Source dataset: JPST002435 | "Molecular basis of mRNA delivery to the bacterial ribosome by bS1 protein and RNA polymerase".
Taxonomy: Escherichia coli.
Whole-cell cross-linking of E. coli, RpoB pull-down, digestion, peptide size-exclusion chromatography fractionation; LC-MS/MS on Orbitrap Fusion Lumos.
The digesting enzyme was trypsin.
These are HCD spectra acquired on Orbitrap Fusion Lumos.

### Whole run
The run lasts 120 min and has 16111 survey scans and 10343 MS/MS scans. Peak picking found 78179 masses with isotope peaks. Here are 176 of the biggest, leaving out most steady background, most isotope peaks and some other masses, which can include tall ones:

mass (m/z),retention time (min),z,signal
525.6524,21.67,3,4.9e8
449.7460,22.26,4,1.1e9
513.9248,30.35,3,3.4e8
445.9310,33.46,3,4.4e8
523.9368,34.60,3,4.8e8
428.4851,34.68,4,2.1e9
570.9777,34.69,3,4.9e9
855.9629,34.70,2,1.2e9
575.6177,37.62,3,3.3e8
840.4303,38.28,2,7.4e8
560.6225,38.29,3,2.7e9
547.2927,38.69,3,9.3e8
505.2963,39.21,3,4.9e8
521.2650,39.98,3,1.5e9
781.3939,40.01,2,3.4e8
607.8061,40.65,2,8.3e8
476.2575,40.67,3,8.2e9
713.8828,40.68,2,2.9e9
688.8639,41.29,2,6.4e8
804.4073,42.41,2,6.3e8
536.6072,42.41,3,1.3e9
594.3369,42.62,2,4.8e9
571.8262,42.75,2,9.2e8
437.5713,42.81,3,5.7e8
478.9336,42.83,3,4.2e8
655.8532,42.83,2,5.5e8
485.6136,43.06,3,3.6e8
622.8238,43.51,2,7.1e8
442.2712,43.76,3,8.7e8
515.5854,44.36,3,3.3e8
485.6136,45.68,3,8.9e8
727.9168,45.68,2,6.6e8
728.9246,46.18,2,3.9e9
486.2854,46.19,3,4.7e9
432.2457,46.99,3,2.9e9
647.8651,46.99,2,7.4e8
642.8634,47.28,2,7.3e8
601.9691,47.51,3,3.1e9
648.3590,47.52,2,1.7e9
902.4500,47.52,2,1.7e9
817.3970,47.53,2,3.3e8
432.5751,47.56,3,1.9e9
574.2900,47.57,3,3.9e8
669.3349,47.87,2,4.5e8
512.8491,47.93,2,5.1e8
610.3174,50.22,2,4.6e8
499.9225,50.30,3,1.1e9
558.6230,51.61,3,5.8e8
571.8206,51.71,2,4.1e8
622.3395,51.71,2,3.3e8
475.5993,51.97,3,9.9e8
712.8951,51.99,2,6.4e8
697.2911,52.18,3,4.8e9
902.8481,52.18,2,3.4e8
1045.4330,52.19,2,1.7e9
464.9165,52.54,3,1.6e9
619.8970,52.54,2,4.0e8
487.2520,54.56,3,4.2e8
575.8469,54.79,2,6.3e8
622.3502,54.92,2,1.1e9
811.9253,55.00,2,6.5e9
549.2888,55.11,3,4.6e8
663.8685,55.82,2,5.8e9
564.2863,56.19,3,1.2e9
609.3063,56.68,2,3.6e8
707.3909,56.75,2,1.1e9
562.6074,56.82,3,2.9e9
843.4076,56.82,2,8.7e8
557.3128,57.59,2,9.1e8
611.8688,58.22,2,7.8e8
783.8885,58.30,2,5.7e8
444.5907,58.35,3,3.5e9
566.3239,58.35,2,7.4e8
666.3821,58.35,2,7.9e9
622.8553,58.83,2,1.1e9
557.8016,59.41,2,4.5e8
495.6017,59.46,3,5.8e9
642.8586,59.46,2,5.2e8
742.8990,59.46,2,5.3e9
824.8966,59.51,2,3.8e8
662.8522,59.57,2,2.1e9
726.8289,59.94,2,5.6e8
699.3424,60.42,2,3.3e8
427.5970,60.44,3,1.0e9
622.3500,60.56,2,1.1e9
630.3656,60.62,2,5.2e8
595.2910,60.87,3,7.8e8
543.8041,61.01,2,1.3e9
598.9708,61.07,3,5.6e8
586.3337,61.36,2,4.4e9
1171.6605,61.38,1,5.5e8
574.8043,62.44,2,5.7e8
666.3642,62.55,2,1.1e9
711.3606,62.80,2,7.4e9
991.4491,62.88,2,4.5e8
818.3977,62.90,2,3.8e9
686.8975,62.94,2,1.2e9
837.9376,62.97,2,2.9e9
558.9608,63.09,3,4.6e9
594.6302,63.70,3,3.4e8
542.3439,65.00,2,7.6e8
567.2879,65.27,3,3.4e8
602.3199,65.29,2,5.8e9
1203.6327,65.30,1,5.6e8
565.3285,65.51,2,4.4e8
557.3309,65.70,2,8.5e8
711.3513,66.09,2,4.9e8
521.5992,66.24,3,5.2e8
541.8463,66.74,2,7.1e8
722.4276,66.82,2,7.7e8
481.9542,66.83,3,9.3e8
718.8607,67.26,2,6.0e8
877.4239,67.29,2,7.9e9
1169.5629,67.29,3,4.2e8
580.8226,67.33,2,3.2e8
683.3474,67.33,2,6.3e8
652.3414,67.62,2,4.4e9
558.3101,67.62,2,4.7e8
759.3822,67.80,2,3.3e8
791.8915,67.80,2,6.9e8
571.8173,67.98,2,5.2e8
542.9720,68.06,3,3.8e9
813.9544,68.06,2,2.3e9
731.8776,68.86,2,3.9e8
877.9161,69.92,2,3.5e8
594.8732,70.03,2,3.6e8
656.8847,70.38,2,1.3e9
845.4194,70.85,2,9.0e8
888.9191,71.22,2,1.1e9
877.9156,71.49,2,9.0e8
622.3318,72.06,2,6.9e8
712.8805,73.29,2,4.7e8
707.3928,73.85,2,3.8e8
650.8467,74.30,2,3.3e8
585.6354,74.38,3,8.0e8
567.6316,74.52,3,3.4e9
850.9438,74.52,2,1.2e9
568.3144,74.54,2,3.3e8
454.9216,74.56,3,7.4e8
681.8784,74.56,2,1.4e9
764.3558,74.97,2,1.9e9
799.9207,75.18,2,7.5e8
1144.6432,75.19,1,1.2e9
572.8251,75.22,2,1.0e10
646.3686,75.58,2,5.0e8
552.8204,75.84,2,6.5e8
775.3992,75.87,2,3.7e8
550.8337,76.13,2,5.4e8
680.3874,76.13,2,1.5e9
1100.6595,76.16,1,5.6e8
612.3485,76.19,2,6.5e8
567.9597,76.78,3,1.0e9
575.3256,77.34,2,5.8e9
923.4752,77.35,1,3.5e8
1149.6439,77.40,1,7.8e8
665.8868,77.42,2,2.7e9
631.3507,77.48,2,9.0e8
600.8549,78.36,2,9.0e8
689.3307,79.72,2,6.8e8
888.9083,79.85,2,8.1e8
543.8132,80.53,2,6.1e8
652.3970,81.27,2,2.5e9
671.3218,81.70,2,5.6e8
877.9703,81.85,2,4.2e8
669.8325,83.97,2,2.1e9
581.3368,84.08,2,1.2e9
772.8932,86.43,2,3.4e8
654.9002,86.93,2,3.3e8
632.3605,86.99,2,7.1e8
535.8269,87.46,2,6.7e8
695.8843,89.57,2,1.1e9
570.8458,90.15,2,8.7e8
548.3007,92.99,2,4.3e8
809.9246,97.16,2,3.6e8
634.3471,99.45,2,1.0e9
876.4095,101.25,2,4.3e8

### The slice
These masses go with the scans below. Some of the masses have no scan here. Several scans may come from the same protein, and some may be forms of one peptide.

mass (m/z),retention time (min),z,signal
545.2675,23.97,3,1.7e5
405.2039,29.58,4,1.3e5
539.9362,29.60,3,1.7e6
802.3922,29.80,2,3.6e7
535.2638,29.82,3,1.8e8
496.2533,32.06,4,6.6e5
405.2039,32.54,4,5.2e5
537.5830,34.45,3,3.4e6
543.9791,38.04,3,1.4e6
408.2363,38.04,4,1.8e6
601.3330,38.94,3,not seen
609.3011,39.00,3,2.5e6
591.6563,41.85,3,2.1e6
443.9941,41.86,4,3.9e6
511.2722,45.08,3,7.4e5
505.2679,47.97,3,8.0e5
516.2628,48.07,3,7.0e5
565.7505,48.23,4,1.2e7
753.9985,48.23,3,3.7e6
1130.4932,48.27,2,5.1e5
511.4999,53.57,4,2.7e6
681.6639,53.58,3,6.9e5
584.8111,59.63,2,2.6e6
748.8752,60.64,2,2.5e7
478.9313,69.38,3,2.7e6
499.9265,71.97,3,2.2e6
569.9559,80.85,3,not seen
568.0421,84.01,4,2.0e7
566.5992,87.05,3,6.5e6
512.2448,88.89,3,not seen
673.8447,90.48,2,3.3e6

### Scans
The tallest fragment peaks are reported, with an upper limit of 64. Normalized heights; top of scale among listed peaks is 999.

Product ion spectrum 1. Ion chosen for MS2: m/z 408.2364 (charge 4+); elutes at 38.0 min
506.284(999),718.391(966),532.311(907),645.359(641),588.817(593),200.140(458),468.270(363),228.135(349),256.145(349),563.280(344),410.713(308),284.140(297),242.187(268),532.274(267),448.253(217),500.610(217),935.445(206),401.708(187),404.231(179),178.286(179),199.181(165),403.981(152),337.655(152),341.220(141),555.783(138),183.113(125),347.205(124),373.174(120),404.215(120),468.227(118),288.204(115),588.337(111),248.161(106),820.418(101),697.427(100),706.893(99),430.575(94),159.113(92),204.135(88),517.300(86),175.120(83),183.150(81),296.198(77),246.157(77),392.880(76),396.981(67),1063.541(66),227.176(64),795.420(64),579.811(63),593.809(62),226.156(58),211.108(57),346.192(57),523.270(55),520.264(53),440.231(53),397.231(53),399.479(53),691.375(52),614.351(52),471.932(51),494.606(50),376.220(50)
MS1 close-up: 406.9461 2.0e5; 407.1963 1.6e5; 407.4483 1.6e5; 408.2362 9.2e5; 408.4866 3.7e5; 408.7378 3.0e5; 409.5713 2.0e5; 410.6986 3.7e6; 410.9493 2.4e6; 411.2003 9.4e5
Likeliest peptide: INLILKDEKDTTAR, 0.99
From: Nucleoid occlusion factor SlmA (slmA, Q8X580)
Interpreted peaks: y1 = 175.120; y2 = 246.157; y3 = 347.205; y4 = 448.253; y5 = 563.280; y6 = 691.375; y6++ = 346.192; y7 = 820.418; y7++ = 410.713; y8 = 935.445; y8++ = 468.227; y9 = 1063.541; y9++ = 532.274; y10++ = 588.817; y10+++ = 392.880; y11++ = 645.359; y11+++ = 430.575; y12+++ = 468.270; y13+++ = 506.284; b2 = 228.135; b3 = 341.220; y7-H2O++ = 401.708; y9-H2O++ = 523.270; y10-H2O++ = 579.811; b2-NH3 = 211.108; a2 = 200.140; parent-NH3++++ = 403.981; internal LI-CO = 199.181; internal LI = 227.176; internal LK = 242.187; internal KDE = 373.174; parent-NH3++++ M+1 = 404.231

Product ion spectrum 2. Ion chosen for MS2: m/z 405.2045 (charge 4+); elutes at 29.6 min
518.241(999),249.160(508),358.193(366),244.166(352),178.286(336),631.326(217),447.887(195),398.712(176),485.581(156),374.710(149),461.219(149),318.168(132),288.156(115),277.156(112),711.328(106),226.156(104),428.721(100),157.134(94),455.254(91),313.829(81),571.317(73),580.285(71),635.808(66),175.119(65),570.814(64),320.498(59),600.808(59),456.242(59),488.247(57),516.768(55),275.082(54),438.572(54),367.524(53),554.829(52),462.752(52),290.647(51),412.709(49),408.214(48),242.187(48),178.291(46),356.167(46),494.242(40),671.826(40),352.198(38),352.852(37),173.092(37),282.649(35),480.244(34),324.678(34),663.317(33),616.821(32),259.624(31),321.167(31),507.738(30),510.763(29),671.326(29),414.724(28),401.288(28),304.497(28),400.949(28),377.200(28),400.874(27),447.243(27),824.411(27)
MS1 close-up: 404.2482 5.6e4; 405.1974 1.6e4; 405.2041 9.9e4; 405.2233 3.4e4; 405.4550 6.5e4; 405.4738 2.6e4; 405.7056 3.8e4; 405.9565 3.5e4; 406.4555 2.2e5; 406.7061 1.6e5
Likeliest peptide: not identified

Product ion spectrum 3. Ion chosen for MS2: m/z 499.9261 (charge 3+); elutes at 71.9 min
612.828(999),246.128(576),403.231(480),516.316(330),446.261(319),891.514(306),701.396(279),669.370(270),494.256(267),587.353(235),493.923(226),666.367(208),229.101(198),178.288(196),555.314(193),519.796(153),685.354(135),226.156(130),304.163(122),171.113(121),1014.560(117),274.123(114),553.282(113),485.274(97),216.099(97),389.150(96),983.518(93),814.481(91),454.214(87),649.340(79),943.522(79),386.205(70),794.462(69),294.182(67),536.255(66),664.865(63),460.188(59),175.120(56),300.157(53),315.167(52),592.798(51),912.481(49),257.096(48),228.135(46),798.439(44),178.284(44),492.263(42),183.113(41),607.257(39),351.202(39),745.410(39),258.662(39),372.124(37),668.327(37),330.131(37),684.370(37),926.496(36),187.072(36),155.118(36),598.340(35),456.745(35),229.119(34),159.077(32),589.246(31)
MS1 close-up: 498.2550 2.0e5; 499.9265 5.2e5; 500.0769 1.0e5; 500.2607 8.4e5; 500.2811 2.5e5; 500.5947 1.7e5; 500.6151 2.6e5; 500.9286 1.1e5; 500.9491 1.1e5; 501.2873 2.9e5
Likeliest peptide: C[Carbamidomethyl]LDAFPKLVC[Carbamidomethyl]FK, 0.99
From: Glutathione S-transferase class-mu 26 kDa isozyme (P08515, Schistosoma japonicum)
Interpreted peaks: y2 = 294.182; y3 = 454.214; y4 = 553.282; y5 = 666.367; y6 = 794.462; y7 = 891.514; y7++ = 446.261; y8++ = 519.796; y9++ = 555.314; y10++ = 612.828; y11++ = 669.370; b2 = 274.123; b3 = 389.150; b4 = 460.188; b5 = 607.257; y4-NH3 = 536.255; y5-NH3 = 649.340; b5-H2O = 589.246; a2 = 246.128; parent-H2O+++ = 493.923; parent-NH3+++ = 494.256; internal DA-CO = 159.077; internal DA = 187.072; internal PK = 226.156; internal LD = 229.119; internal LDA = 300.157; internal PKLVC[Carbamidomethyl] = 598.340; internal PKLVC[Carbamidomethyl]F = 745.410

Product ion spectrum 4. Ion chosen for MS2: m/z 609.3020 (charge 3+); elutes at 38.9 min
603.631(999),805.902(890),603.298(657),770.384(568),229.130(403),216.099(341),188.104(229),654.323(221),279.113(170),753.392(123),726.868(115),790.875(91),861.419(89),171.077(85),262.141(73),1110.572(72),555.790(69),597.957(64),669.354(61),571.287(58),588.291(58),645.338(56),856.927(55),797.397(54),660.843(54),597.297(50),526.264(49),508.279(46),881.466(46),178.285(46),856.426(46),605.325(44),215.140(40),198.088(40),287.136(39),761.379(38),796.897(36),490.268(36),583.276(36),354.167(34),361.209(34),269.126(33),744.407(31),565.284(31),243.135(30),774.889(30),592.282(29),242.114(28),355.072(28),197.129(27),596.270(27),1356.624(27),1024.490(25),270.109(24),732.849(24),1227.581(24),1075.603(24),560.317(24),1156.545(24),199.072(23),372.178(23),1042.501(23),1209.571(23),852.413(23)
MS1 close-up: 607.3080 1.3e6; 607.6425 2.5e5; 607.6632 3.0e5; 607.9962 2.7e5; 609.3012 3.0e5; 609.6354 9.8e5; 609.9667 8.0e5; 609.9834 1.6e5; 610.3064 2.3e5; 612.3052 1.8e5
Likeliest peptide: NTASDQVTQHVHFVDK, 0.99
From: ATP-dependent RNA helicase RhlE (rhlE, P25888)
Interpreted peaks: y2 = 262.141; y3 = 361.209; y4 = 508.279; y5 = 645.338; y6 = 744.407; y7 = 881.466; y9 = 1110.572; y9++ = 555.790; y10++ = 605.325; y11++ = 669.354; y12++ = 726.868; y13++ = 770.384; y14++ = 805.902; y15++ = 856.426; y15+++ = 571.287; b2 = 216.099; b3 = 287.136; y4-H2O = 490.268; y11-NH3++ = 660.843; y13-H2O++ = 761.379; y14-H2O++ = 796.897; y14-NH3++ = 797.397; b2-H2O = 198.088; b2-NH3 = 199.072; b3-H2O = 269.126; b3-NH3 = 270.109; a2 = 188.104; parent-H2O+++ = 603.298; parent-NH3+++ = 603.631; y15++ M+1 = 856.927

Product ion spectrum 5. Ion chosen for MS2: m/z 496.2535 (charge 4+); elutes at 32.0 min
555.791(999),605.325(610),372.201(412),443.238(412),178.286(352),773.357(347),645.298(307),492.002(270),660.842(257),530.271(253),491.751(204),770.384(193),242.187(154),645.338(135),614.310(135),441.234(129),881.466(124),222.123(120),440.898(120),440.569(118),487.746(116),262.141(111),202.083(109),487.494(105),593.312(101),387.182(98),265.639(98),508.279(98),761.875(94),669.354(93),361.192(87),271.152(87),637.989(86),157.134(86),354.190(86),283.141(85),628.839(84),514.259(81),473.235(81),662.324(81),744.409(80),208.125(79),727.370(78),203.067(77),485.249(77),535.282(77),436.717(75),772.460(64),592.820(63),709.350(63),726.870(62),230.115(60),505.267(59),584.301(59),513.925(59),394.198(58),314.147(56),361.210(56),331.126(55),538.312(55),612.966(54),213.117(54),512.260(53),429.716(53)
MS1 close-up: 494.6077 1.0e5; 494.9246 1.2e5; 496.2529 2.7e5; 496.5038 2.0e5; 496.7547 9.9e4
Against scan 4, this peptide measures about 156.10 Da heavier. Recurring here: that scan's y5, y6, y7, y9++, y10++, y11++, y12++ and y13++. Moved by the same mass: scan 4's b2 to 372.201 (b3 here), b3 to 443.238 (b4 here).
Likeliest peptide: RNTASDQVTQHVHFVDK, 0.99
From: ATP-dependent RNA helicase RhlE (rhlE, P25888)
Interpreted peaks: y2 = 262.141; y3 = 361.210; y4 = 508.279; y5 = 645.338; y6 = 744.409; y7 = 881.466; y7++ = 441.234; y8++ = 505.267; y9++ = 555.791; y10++ = 605.325; y11++ = 669.354; y12++ = 726.870; y13++ = 770.384; y13+++ = 513.925; b2 = 271.152; b3 = 372.201; b4 = 443.238; b4++ = 222.123; b5 = 530.271; b5++ = 265.639; b6 = 645.298; b7 = 773.357; b7++ = 387.182; b8++ = 436.717; y11-NH3++ = 660.842; y13-NH3++ = 761.875; b3-H2O = 354.190; b4-H2O++ = 213.117; b5-H2O = 512.260; b6-H2O++ = 314.147; parent-H2O++++ = 491.751; parent-NH3++++ = 492.002; internal SD = 203.067; internal TQ = 230.115; internal SDQ = 331.126; y13+++ M+1 = 514.259; y12++ M+1 = 727.370

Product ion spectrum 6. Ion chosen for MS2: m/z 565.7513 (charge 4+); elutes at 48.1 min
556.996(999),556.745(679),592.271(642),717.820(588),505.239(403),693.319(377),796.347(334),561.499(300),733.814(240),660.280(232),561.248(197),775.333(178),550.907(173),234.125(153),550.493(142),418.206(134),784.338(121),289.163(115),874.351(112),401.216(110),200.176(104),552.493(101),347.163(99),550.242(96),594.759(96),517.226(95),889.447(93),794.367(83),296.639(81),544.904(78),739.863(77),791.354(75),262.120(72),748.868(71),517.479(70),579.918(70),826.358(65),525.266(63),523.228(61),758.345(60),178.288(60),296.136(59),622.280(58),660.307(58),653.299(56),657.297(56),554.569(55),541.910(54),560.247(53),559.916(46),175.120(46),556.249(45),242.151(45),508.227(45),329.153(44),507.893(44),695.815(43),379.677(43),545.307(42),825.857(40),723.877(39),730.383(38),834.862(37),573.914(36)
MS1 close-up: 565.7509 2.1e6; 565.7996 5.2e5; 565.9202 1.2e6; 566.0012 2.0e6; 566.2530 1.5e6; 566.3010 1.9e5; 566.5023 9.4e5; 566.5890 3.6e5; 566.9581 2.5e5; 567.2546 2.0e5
Likeliest peptide: TGHWDNYKDAMFTTSSENR, 0.99
From: Threonine--tRNA ligase (thrS, Q8XE27)
Interpreted peaks: y1 = 175.120; y2 = 289.163; y3 = 418.206; y4 = 505.239; y5 = 592.271; y5++ = 296.639; y6 = 693.319; y6++ = 347.163; y7 = 794.367; b3 = 296.136; b7 = 874.351; b10++ = 594.759; b11++ = 660.280; b12++ = 733.814; b13++ = 784.338; b13+++ = 523.228; b14++ = 834.862; b13-H2O++ = 775.333; b14-H2O++ = 825.857; parent-H2O++++ = 561.248; parent-NH3++++ = 561.499; b14-H2O++ M+1 = 826.358

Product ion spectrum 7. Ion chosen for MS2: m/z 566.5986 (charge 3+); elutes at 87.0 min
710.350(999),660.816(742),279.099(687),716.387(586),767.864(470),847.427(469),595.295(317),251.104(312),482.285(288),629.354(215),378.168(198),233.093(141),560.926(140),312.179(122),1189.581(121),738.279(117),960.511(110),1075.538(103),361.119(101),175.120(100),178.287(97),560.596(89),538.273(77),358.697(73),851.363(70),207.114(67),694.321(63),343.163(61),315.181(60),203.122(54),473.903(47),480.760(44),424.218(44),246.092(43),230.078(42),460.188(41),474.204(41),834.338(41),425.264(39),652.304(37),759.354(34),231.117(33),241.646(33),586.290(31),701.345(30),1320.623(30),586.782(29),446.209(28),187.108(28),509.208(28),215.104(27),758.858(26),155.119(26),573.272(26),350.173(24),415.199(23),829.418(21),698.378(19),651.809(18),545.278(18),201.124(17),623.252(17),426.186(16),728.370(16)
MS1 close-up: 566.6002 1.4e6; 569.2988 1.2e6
Likeliest peptide: YDVMNDLMSFGIHR, 0.99
From: Ubiquinone/menaquinone biosynthesis C-methyltransferase UbiE (ubiE, P0A888)
Interpreted peaks: y1 = 175.120; y2 = 312.179; y3 = 425.264; y4 = 482.285; y4++ = 241.646; y5 = 629.354; y5++ = 315.181; y6 = 716.387; y6++ = 358.697; y7 = 847.427; y7++ = 424.218; y8 = 960.511; y8++ = 480.760; y9 = 1075.538; y9++ = 538.273; y10 = 1189.581; y10++ = 595.295; y11 = 1320.623; y11++ = 660.816; y12++ = 710.350; y12+++ = 473.903; y13++ = 767.864; b2 = 279.099; b3 = 378.168; b4 = 509.208; b5 = 623.252; b6 = 738.279; b7 = 851.363; y6-H2O = 698.378; y7-H2O = 829.418; y10-H2O++ = 586.290; y10-NH3++ = 586.782; y11-H2O++ = 651.809; y11-NH3++ = 652.304; y12-H2O++ = 701.345; y13-H2O++ = 758.858; y13-NH3++ = 759.354; b7-NH3 = 834.338; a2 = 251.104; a3 = 350.173; parent-H2O+++ = 560.596; parent-NH3+++ = 560.926; internal DV-CO = 187.108; internal VM-CO = 203.122; internal DV = 215.104; internal ND = 230.078; internal VM = 231.117; internal MN = 246.092; internal NDL = 343.163; internal MND = 361.119; internal DVMN = 460.188; internal MNDL = 474.204

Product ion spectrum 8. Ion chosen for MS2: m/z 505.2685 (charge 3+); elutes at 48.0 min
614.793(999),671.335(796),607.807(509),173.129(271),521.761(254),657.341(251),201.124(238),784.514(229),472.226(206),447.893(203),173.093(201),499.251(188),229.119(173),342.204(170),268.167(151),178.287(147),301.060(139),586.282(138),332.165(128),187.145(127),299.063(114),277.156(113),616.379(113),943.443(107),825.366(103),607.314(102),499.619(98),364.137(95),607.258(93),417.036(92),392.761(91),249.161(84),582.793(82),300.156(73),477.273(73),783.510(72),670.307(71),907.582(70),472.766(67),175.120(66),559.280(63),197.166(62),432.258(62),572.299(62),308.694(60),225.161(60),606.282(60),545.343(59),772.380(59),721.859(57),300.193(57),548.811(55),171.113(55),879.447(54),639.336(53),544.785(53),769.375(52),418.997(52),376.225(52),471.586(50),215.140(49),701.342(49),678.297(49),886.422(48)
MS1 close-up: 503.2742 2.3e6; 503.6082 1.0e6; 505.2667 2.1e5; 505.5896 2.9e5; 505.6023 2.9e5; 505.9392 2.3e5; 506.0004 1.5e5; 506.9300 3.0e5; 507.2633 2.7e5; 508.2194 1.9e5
Likeliest peptide: TLT[Dehydrated]QEDVEALEKR, 0.30
From: Threonine--tRNA ligase (thrS, Q8XE27), if the peptide is right
Interpreted peaks: y1 = 175.120; y3 = 432.258; y4 = 545.343; y5 = 616.379; y5++ = 308.694; y9++ = 544.785; y12+++ = 471.586; b2 = 215.140; b6 = 670.307; b7 = 769.375; a2 = 187.145

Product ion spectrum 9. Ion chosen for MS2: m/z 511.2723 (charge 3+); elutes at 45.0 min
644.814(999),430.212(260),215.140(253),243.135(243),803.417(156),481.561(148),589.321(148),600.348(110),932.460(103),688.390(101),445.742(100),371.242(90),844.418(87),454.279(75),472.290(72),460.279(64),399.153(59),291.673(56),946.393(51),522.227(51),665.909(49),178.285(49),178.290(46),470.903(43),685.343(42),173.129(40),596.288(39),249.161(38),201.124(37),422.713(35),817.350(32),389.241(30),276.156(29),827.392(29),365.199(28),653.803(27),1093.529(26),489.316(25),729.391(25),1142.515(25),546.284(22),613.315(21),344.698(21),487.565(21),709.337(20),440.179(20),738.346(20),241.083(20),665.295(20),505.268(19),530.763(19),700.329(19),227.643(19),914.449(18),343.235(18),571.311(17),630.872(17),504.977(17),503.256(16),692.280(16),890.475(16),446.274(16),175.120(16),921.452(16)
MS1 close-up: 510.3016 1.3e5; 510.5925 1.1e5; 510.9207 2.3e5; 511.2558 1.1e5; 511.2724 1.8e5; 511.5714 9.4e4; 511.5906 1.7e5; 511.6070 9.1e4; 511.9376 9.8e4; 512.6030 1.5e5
Likeliest peptide: RTLTQEDVEALEK, 0.99
From: Threonine--tRNA ligase (thrS, Q8XE27)
Interpreted peaks: y2 = 276.156; y3 = 389.241; y4 = 460.279; y5 = 589.321; y6 = 688.390; y6++ = 344.698; y7 = 803.417; y8 = 932.460; y9++ = 530.763; b3 = 371.242; b4 = 472.290; b5 = 600.348; b6 = 729.391; b6++ = 365.199; b7 = 844.418; b7++ = 422.713; y5-H2O = 571.311; y8-H2O = 914.449; b4-H2O = 454.279; b4-H2O++ = 227.643; b5-H2O++ = 291.673; b7-NH3 = 827.392; parent-H2O+++ = 505.268

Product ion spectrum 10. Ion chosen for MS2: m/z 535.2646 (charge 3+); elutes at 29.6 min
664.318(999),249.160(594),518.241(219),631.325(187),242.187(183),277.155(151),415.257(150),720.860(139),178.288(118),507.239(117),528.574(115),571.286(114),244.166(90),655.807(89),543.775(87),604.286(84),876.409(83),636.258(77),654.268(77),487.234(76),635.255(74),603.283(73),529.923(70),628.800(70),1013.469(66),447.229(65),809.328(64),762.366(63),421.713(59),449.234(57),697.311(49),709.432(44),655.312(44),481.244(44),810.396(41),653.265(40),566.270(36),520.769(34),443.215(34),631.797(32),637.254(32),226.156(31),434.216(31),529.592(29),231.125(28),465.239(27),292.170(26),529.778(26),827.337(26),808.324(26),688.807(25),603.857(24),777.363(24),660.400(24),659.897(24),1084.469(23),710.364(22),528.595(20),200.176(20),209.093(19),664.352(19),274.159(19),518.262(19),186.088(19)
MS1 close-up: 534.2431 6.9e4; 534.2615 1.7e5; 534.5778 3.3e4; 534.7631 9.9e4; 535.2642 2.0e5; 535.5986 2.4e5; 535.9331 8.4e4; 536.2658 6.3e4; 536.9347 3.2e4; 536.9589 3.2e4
Likeliest peptide: YIADKHNMLGGC[Carbamidomethyl]PK, 0.99
From: Glutathione S-transferase class-mu 26 kDa isozyme (P08515, Schistosoma japonicum)
Interpreted peaks: y2 = 244.166; y5 = 518.241; y6 = 631.325; y7 = 762.366; y8 = 876.409; y9 = 1013.469; y9++ = 507.239; y10++ = 571.286; y11++ = 628.800; y12++ = 664.318; y12+++ = 443.215; y13++ = 720.860; b2 = 277.155; b7++ = 421.713; b8++ = 487.234; b9++ = 543.775; y2-H2O = 226.156; y12-H2O++ = 655.312; y12-NH3++ = 655.807; b6-H2O = 710.364; a2 = 249.160; parent-NH3+++ = 529.592

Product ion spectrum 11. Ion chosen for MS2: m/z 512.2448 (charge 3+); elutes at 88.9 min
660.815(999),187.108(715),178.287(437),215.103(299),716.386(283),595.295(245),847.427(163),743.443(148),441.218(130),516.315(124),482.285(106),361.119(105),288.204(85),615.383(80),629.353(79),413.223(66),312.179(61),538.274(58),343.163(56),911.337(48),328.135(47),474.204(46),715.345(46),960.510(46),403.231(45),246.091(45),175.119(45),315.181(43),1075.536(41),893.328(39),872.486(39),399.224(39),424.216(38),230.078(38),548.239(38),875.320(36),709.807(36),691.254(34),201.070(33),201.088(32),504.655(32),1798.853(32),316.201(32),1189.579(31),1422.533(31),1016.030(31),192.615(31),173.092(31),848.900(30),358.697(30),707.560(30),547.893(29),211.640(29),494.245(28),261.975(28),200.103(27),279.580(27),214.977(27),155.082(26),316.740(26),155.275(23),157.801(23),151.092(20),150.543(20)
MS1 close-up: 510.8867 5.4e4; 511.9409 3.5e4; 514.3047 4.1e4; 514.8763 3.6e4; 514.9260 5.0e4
Against scan 7, the neutral mass is about 163.06 Da lighter. Recurring here: scan 7's y7, y7++, y8, y9, y9++, y10, y10++ and y11++. Moved by the same mass: that scan's b3 to 215.103 (b2 here).
Likeliest peptide: DVMNDLMSFGIHR, 0.99
From: Ubiquinone/menaquinone biosynthesis C-methyltransferase UbiE (ubiE, P0A888)
Interpreted peaks: y1 = 175.119; y2 = 312.179; y4 = 482.285; y5 = 629.353; y5++ = 315.181; y6 = 716.386; y6++ = 358.697; y7 = 847.427; y7++ = 424.216; y8 = 960.510; y9 = 1075.536; y9++ = 538.274; y10 = 1189.579; y10++ = 595.295; y11++ = 660.815; b2 = 215.103; b3-H2O = 328.135; a2 = 187.108; internal ND = 230.078; internal MN = 246.091; internal NDL = 343.163; internal MND = 361.119; internal MNDL = 474.204

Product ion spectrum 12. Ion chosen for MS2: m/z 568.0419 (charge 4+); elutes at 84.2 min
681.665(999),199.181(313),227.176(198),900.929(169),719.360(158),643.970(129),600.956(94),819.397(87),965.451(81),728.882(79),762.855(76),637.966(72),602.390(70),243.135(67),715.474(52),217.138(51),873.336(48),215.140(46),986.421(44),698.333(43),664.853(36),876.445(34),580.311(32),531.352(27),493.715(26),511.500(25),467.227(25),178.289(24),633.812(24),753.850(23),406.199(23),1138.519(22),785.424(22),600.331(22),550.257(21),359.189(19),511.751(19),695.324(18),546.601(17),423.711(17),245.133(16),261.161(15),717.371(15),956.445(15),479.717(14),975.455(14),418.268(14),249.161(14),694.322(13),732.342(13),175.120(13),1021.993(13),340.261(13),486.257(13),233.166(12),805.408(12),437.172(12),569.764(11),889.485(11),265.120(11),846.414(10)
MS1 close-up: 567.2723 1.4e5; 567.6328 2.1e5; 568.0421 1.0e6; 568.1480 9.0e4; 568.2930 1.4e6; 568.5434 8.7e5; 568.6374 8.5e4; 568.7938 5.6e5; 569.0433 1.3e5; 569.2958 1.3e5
Likeliest peptide: LLLEYLEEKYEEHLYER, 0.99
From: Glutathione S-transferase class-mu 26 kDa isozyme (P08515, Schistosoma japonicum)
Interpreted peaks: y1 = 175.120; y3 = 467.227; y4 = 580.311; y5 = 717.371; y5++ = 359.189; y6 = 846.414; y6++ = 423.711; y7 = 975.455; y8 = 1138.519; y8++ = 569.764; y9++ = 633.812; y10++ = 698.333; y11++ = 762.855; y12++ = 819.397; y12+++ = 546.601; y13++ = 900.929; y13+++ = 600.956; y14++ = 965.451; y14+++ = 643.970; y15++ = 1021.993; y15+++ = 681.665; y15++++ = 511.500; y16+++ = 719.360; b2 = 227.176; b3 = 340.261; y7-NH3++ = 479.717; y11-H2O++ = 753.850; y14-H2O++ = 956.445; a2 = 199.181; internal LE-CO = 215.140; internal LE = 243.135; internal LEY = 406.199; internal EEKY = 550.257; y15++++ M+1 = 511.751
Another precursor seems to contribute: NDGRDADELLAILASK, 3+, precursor 567.63. Ions: y4 = 418.268; y5 = 531.352; y6 = 602.390; y7 = 715.474; b8 = 873.336; b9 = 986.421

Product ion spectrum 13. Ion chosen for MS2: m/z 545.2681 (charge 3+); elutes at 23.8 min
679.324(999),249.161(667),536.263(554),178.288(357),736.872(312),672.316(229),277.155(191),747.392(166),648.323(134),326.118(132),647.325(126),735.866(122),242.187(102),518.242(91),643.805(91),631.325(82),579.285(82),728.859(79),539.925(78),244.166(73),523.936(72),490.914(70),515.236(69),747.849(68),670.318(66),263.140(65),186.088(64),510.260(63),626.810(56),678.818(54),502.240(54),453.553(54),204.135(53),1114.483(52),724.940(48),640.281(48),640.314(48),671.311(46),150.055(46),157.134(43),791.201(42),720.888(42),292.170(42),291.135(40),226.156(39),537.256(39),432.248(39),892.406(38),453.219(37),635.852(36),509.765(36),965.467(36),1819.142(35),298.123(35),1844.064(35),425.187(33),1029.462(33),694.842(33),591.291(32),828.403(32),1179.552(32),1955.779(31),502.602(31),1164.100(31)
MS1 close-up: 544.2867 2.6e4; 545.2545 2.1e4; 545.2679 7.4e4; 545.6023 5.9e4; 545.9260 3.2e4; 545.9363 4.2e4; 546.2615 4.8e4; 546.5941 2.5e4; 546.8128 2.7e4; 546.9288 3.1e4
Likeliest peptide: no confident match

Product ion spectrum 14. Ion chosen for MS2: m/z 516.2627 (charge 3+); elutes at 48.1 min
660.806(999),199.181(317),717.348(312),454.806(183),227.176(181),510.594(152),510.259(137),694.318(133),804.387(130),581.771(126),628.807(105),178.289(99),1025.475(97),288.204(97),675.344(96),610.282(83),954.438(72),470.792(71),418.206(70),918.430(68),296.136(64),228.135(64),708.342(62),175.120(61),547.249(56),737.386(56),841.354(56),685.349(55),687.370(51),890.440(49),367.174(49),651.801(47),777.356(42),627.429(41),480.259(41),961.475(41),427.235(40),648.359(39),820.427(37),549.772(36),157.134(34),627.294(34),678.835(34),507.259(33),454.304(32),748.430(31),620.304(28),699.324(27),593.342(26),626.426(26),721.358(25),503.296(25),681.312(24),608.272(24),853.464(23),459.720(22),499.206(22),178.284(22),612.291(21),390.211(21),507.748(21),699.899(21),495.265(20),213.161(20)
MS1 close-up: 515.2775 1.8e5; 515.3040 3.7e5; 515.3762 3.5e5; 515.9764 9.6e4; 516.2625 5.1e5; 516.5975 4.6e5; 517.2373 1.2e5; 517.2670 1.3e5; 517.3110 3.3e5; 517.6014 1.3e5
Likeliest peptide: ILTGHALM[Oxidation]FEQDR, 0.99
From: Nucleoid occlusion factor SlmA (slmA, Q8X580)
Interpreted peaks: y1 = 175.120; y3 = 418.206; y4 = 547.249; y5 = 694.318; y6 = 841.354; y7 = 954.438; y8 = 1025.475; y9++ = 581.771; y10++ = 610.282; y11++ = 660.806; y12++ = 717.348; b2 = 227.176; b6 = 593.342; b8 = 853.464; b8++ = 427.235; y6-CH4SO = 777.356; y7-CH4SO = 890.440; y8-CH4SO = 961.475; y9-CH4SO++ = 549.772; y11-CH4SO++ = 628.807; y11-H2O++ = 651.801; y12-CH4SO++ = 685.349; y12-H2O++ = 708.342; a2 = 199.181; parent-H2O+++ = 510.259; internal TGH = 296.136; internal TGHA = 367.174; parent-H2O+++ M+1 = 510.594

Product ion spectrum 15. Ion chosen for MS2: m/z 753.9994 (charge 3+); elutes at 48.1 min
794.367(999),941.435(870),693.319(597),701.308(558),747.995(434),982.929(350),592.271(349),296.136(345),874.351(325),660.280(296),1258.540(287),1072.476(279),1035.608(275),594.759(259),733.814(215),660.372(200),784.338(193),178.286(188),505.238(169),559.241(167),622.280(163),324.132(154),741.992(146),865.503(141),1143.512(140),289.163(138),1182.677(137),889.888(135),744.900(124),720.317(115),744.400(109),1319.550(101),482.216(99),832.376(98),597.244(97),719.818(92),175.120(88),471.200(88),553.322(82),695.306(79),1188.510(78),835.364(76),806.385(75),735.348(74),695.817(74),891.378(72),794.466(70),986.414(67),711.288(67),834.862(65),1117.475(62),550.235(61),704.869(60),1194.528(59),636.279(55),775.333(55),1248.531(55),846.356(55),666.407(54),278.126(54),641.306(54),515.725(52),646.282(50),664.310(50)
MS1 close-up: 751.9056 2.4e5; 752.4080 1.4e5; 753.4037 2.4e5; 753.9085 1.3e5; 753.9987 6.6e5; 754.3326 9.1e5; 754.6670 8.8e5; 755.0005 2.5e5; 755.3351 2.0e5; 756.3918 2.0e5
The same neutral mass as scan 6, in a different charge state and at about the same time. Recurring here: scan 6's b13++, b14++, y1, y2, y4, y5, y6 and y7.
Likeliest peptide: TGHWDNYKDAMFTTSSENR, 0.99
From: Threonine--tRNA ligase (thrS, Q8XE27)
Interpreted peaks: y1 = 175.120; y2 = 289.163; y4 = 505.238; y5 = 592.271; y6 = 693.319; y7 = 794.367; y8 = 941.435; y9 = 1072.476; y10 = 1143.512; y11 = 1258.540; y14++ = 832.376; y15++ = 889.888; y16++ = 982.929; y17+++ = 701.308; y18+++ = 720.317; b3 = 296.136; b4 = 482.216; b5 = 597.244; b6 = 711.288; b7 = 874.351; b9 = 1117.475; b9++ = 559.241; b10 = 1188.510; b10++ = 594.759; b11 = 1319.550; b11++ = 660.280; b12++ = 733.814; b13++ = 784.338; b14++ = 834.862; b17++ = 986.414; b3-H2O = 278.126; b9-H2O++ = 550.235; b13-H2O++ = 775.333; a7 = 846.356; parent-H2O+++ = 747.995; b14++ M+1 = 835.364

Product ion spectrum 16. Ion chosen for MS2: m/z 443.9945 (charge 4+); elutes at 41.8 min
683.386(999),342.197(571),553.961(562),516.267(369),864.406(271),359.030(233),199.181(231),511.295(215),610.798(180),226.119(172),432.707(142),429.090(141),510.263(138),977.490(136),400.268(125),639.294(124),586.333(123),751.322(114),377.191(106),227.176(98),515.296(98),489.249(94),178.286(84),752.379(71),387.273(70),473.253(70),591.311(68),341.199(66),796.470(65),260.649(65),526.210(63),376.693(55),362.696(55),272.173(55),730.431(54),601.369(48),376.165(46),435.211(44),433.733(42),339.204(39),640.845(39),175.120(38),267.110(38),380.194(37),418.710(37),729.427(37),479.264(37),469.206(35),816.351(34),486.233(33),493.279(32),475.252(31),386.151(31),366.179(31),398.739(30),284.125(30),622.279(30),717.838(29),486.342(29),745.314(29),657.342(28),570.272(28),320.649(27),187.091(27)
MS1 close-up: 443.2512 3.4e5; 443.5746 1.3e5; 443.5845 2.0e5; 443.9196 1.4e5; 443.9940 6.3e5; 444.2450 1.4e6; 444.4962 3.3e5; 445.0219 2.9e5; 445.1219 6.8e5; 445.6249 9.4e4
Likeliest peptide: ILEHVC[Carbamidomethyl]PQIPADKPR, 0.99
From: Queuine tRNA-ribosyltransferase (tgt, P0A849)
Interpreted peaks: y1 = 175.120; y2 = 272.173; y3 = 400.268; y4 = 515.296; y5 = 586.333; y6 = 683.386; y6++ = 342.197; y7 = 796.470; y7++ = 398.739; y9++ = 511.295; y9+++ = 341.199; y10++ = 591.311; y11++ = 640.845; y12+++ = 473.253; y13+++ = 516.267; y14+++ = 553.961; b2 = 227.176; b4 = 493.279; b6 = 752.379; b6++ = 376.693; b8 = 977.490; b8++ = 489.249; a2 = 199.181; internal PQ = 226.119; internal EH = 267.110; internal PAD = 284.125; internal PQI = 339.204; internal EHV = 366.179; internal LEH = 380.194; internal C[Carbamidomethyl]PQ = 386.151; internal LEHV = 479.264; internal EHVC[Carbamidomethyl] = 526.210

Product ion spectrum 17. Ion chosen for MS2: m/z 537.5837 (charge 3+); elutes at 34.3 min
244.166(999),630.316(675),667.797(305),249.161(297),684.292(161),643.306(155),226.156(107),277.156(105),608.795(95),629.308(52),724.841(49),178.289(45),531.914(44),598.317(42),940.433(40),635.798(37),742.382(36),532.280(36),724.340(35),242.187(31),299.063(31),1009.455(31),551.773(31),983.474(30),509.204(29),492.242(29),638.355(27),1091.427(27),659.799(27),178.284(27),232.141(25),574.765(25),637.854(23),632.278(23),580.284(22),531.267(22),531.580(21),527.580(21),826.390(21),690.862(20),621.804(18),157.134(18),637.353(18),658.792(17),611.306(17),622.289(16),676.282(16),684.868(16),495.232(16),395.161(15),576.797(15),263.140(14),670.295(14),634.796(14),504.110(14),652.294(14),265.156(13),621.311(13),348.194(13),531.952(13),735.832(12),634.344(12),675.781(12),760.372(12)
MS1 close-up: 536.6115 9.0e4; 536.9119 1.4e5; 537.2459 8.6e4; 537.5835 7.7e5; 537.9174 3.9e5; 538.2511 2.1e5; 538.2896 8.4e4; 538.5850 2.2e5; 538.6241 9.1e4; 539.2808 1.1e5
Relative to scan 10, this peptide measures about 6.96 Da heavier. Shared peaks include scan 10's b2 and y2. Shifted by that mass, divided by the ion's charge: scan 10's y10++ to 574.765, y11++ to 632.278, y12++ to 667.797, y13++ to 724.340.
Likeliest peptide: YIADKHNM[Oxidation]LGGC[Trioxidation]PK, 0.90
From: Glutathione S-transferase class-mu 26 kDa isozyme (P08515, Schistosoma japonicum)
Interpreted peaks: y2 = 244.166; y3 = 395.161; y5 = 509.204; y6 = 622.289; y10++ = 574.765; y11++ = 632.278; y12++ = 667.797; y13++ = 724.340; b2 = 277.156; b3 = 348.194; b8++ = 495.232; b9++ = 551.773; b10++ = 580.284; b11++ = 608.795; b12++ = 684.292; y2-H2O = 226.156; y12-CH4SO++ = 635.798; y12-H2O++ = 658.792; b12-NH3++ = 675.781; a2 = 249.161; parent-H2O+++ = 531.580; b12-NH3++ M+1 = 676.282; y13++ M+1 = 724.841

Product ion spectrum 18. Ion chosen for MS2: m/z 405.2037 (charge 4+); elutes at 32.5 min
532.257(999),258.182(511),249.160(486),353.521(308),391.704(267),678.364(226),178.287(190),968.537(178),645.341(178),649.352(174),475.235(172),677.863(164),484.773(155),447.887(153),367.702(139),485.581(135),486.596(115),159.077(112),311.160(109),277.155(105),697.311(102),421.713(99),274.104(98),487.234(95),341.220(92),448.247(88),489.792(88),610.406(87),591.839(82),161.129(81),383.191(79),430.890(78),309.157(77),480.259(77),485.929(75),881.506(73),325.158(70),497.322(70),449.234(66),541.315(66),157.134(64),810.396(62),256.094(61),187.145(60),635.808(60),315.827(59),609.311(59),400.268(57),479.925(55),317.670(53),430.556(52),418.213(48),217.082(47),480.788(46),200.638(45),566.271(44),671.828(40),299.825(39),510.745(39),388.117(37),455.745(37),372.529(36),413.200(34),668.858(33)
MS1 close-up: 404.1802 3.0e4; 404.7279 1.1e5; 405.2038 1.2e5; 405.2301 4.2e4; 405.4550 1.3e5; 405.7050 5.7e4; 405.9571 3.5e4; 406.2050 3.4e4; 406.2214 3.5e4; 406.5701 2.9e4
Against scan 10, this peptide measures about 14.01 Da heavier. Recurring here: scan 10's b2, b7++ and b8++. Moved by the same mass, divided by the ion's charge: scan 10's y5 to 532.257, y6 to 645.341, y11++ to 635.808, y12+++ to 447.887.
Likeliest peptide: YIADKHNMLGGC[Propionamide]PK, 0.75
From: Glutathione S-transferase class-mu 26 kDa isozyme (P08515, Schistosoma japonicum), if the peptide is right
Interpreted peaks: y3 = 418.213; y4 = 475.235; y5 = 532.257; y6 = 645.341; y11++ = 635.808; y12+++ = 447.887; y13+++ = 485.581; b2 = 277.155; b7++ = 421.713; b8++ = 487.234; b8+++ = 325.158; b7-NH3++ = 413.200; a2 = 249.160

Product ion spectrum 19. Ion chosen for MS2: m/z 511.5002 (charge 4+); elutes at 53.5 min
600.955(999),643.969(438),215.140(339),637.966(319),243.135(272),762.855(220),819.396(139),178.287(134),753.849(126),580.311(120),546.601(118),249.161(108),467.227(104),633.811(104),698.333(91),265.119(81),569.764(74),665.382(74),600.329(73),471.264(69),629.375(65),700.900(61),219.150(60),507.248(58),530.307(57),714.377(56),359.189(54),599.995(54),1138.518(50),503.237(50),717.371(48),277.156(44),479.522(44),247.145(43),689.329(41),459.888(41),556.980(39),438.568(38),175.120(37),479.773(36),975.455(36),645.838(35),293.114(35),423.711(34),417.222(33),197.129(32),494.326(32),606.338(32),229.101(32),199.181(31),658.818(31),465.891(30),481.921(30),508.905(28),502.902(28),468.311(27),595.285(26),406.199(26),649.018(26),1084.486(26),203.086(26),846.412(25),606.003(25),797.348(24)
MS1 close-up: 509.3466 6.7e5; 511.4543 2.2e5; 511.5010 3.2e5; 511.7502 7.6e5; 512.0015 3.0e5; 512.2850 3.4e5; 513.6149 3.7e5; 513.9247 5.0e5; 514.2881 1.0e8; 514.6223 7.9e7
Compared with scan 12, the neutral mass is about 226.17 Da lighter. Recurring here: that scan's y8++, y9++, y10++, y11++, y12++, y12+++, y13+++ and y14+++.
Likeliest peptide: LEYLEEKYEEHLYER, 0.99
From: Glutathione S-transferase class-mu 26 kDa isozyme (P08515, Schistosoma japonicum)
Interpreted peaks: y1 = 175.120; y3 = 467.227; y4 = 580.311; y5 = 717.371; y5++ = 359.189; y6 = 846.412; y6++ = 423.711; y7 = 975.455; y8 = 1138.518; y8++ = 569.764; y9++ = 633.811; y10++ = 698.333; y10+++ = 465.891; y11++ = 762.855; y11+++ = 508.905; y12++ = 819.396; y12+++ = 546.601; y13+++ = 600.955; y14+++ = 643.969; b2 = 243.135; b3 = 406.199; y10-H2O++ = 689.329; y11-H2O++ = 753.849; a2 = 215.140; parent-NH3++++ = 507.248; internal YL-CO = 249.161; internal EY-CO = 265.119; internal YL = 277.156; internal EY = 293.114

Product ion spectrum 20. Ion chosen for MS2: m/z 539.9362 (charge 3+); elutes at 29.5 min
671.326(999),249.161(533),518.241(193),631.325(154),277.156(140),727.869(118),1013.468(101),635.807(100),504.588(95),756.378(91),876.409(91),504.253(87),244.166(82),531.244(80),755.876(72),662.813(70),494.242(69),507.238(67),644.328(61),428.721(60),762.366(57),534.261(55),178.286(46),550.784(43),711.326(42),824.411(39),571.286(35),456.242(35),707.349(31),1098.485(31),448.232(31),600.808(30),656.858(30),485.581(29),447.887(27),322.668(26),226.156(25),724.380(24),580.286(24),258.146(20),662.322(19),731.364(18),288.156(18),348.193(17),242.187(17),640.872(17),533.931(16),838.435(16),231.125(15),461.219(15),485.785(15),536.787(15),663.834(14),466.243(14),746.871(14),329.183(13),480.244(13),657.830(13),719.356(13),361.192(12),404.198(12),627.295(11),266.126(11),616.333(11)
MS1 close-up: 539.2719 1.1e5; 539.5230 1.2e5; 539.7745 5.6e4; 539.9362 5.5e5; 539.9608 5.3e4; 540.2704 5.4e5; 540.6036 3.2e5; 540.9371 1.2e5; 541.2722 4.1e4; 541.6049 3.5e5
Likeliest peptide: no confident match

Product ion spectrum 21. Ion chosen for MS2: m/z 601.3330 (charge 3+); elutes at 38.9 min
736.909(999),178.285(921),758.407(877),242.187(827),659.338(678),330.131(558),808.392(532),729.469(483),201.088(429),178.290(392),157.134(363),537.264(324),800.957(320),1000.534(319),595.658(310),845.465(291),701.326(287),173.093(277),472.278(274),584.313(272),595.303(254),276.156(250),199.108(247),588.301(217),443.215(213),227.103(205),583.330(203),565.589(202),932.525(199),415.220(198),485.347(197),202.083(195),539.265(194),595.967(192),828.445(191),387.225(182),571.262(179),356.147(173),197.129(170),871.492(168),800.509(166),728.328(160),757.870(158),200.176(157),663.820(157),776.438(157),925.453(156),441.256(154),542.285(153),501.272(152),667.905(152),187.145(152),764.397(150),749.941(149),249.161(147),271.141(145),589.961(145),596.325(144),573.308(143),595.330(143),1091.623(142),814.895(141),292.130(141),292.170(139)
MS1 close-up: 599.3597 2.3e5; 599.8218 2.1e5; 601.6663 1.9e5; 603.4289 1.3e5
Likeliest peptide: SNKPFHYQAPFPLKK, 0.99
From: Fumarate hydratase class I, aerobic (fumA, Q8X4P8)
Interpreted peaks: y4 = 485.347; y6 = 729.469; y7 = 800.509; y9 = 1091.623; y12++ = 736.909; y13++ = 800.957; b2 = 202.083; b9++ = 537.264; b13++ = 764.397; b14++ = 828.445; parent-H2O+++ = 595.330; parent-NH3+++ = 595.658

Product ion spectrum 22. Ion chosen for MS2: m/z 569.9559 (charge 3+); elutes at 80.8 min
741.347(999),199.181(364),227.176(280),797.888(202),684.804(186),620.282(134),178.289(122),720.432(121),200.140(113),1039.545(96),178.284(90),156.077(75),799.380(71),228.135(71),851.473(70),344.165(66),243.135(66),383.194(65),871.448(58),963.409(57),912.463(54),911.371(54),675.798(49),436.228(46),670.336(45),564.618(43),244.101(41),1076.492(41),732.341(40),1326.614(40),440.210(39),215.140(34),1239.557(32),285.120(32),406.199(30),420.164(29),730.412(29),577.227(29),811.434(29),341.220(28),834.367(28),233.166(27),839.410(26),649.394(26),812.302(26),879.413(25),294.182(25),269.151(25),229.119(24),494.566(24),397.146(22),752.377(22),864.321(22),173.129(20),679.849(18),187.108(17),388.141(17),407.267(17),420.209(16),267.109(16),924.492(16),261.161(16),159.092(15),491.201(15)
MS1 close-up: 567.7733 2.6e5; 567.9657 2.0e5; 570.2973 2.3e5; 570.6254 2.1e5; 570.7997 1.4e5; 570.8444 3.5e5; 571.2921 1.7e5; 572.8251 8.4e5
Against scan 12, the neutral mass is about 561.29 Da lighter. The peaks in common include scan 12's b2. Moved by the same mass, divided by the ion's charge: scan 12's y5 to 156.077 (y1 here), y6 to 285.120 (y2 here), y8 to 577.227 (y4 here), y13++ to 620.282 (y9++ here), y14++ to 684.804 (y10++ here).
Likeliest peptide: LLLEYLEEKYEEH, 0.99
From: Glutathione S-transferase class-mu 26 kDa isozyme (P08515, Schistosoma japonicum)
Interpreted peaks: y1 = 156.077; y2 = 285.120; y4 = 577.227; y6 = 834.367; y7 = 963.409; y8 = 1076.492; y9 = 1239.557; y9++ = 620.282; y10++ = 684.804; y11++ = 741.347; y11+++ = 494.566; y12++ = 797.888; b2 = 227.176; y2-H2O = 267.109; y10-H2O++ = 675.798; y11-H2O++ = 732.341; a2 = 199.181; internal LE-CO = 215.140; internal LE = 243.135; internal LEY = 406.199

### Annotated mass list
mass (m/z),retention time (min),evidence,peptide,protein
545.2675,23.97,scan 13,unknown,-
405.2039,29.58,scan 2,unknown,-
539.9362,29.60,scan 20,unknown,-
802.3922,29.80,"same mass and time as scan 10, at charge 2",YIADKHNMLGGC[Carbamidomethyl]PK,Glutathione S-transferase class-mu 26 kDa isozyme (P08515)
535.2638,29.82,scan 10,YIADKHNMLGGC[Carbamidomethyl]PK,Glutathione S-transferase class-mu 26 kDa isozyme (P08515)
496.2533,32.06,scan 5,RNTASDQVTQHVHFVDK,rhlE
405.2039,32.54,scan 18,YIADKHNMLGGC[Propionamide]PK (uncertain),"Glutathione S-transferase class-mu 26 kDa isozyme (P08515), if the peptide is right"
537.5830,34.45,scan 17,YIADKHNM[Oxidation]LGGC[Trioxidation]PK,Glutathione S-transferase class-mu 26 kDa isozyme (P08515)
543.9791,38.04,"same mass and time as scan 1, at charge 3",INLILKDEKDTTAR,slmA
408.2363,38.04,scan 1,INLILKDEKDTTAR,slmA
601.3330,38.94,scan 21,SNKPFHYQAPFPLKK,fumA
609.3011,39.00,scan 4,NTASDQVTQHVHFVDK,rhlE
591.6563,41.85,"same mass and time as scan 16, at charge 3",ILEHVC[Carbamidomethyl]PQIPADKPR,tgt
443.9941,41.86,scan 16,ILEHVC[Carbamidomethyl]PQIPADKPR,tgt
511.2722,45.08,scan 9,RTLTQEDVEALEK,thrS
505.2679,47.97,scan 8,TLT[Dehydrated]QEDVEALEKR (only a guess),"thrS, if the peptide is right"
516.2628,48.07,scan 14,ILTGHALM[Oxidation]FEQDR,slmA
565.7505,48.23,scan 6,TGHWDNYKDAMFTTSSENR,thrS
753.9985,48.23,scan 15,TGHWDNYKDAMFTTSSENR,thrS
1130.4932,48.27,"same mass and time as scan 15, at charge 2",TGHWDNYKDAMFTTSSENR,thrS
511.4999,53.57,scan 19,LEYLEEKYEEHLYER,Glutathione S-transferase class-mu 26 kDa isozyme (P08515)
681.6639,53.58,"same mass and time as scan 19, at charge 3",LEYLEEKYEEHLYER,Glutathione S-transferase class-mu 26 kDa isozyme (P08515)
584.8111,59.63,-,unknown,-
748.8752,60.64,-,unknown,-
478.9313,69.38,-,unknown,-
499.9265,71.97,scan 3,C[Carbamidomethyl]LDAFPKLVC[Carbamidomethyl]FK,Glutathione S-transferase class-mu 26 kDa isozyme (P08515)
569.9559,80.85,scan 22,LLLEYLEEKYEEH,Glutathione S-transferase class-mu 26 kDa isozyme (P08515)
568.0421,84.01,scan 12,LLLEYLEEKYEEHLYER,Glutathione S-transferase class-mu 26 kDa isozyme (P08515)
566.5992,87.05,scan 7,YDVMNDLMSFGIHR,ubiE
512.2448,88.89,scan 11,DVMNDLMSFGIHR,ubiE
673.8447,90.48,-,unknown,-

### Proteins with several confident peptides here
- Scans 1 and 14: 2 peptides of Nucleoid occlusion factor SlmA (slmA, Q8X580). These scans cover residues 74-87 and 108-120 of its 198 residues.
- Scans 3, 10, 12, 17, 19 and 22: 5 peptides of Glutathione S-transferase class-mu 26 kDa isozyme (P08515, Schistosoma japonicum). These scans cover residues 19-35, 74-87 and 169-180 of its 218 residues. Scan 18 may belong here too.
- Scans 4 and 5: 2 peptides of ATP-dependent RNA helicase RhlE (rhlE, P25888). These scans cover residues 213-229 of its 454 residues.
- Scans 6, 9 and 15: 2 peptides of Threonine--tRNA ligase (thrS, Q8XE27). These scans cover residues 110-122 and 307-325 of its 642 residues. Scan 8 may belong here too.
- Scans 7 and 11: 2 peptides of Ubiquinone/menaquinone biosynthesis C-methyltransferase UbiE (ubiE, P0A888). These scans cover residues 36-49 of its 251 residues.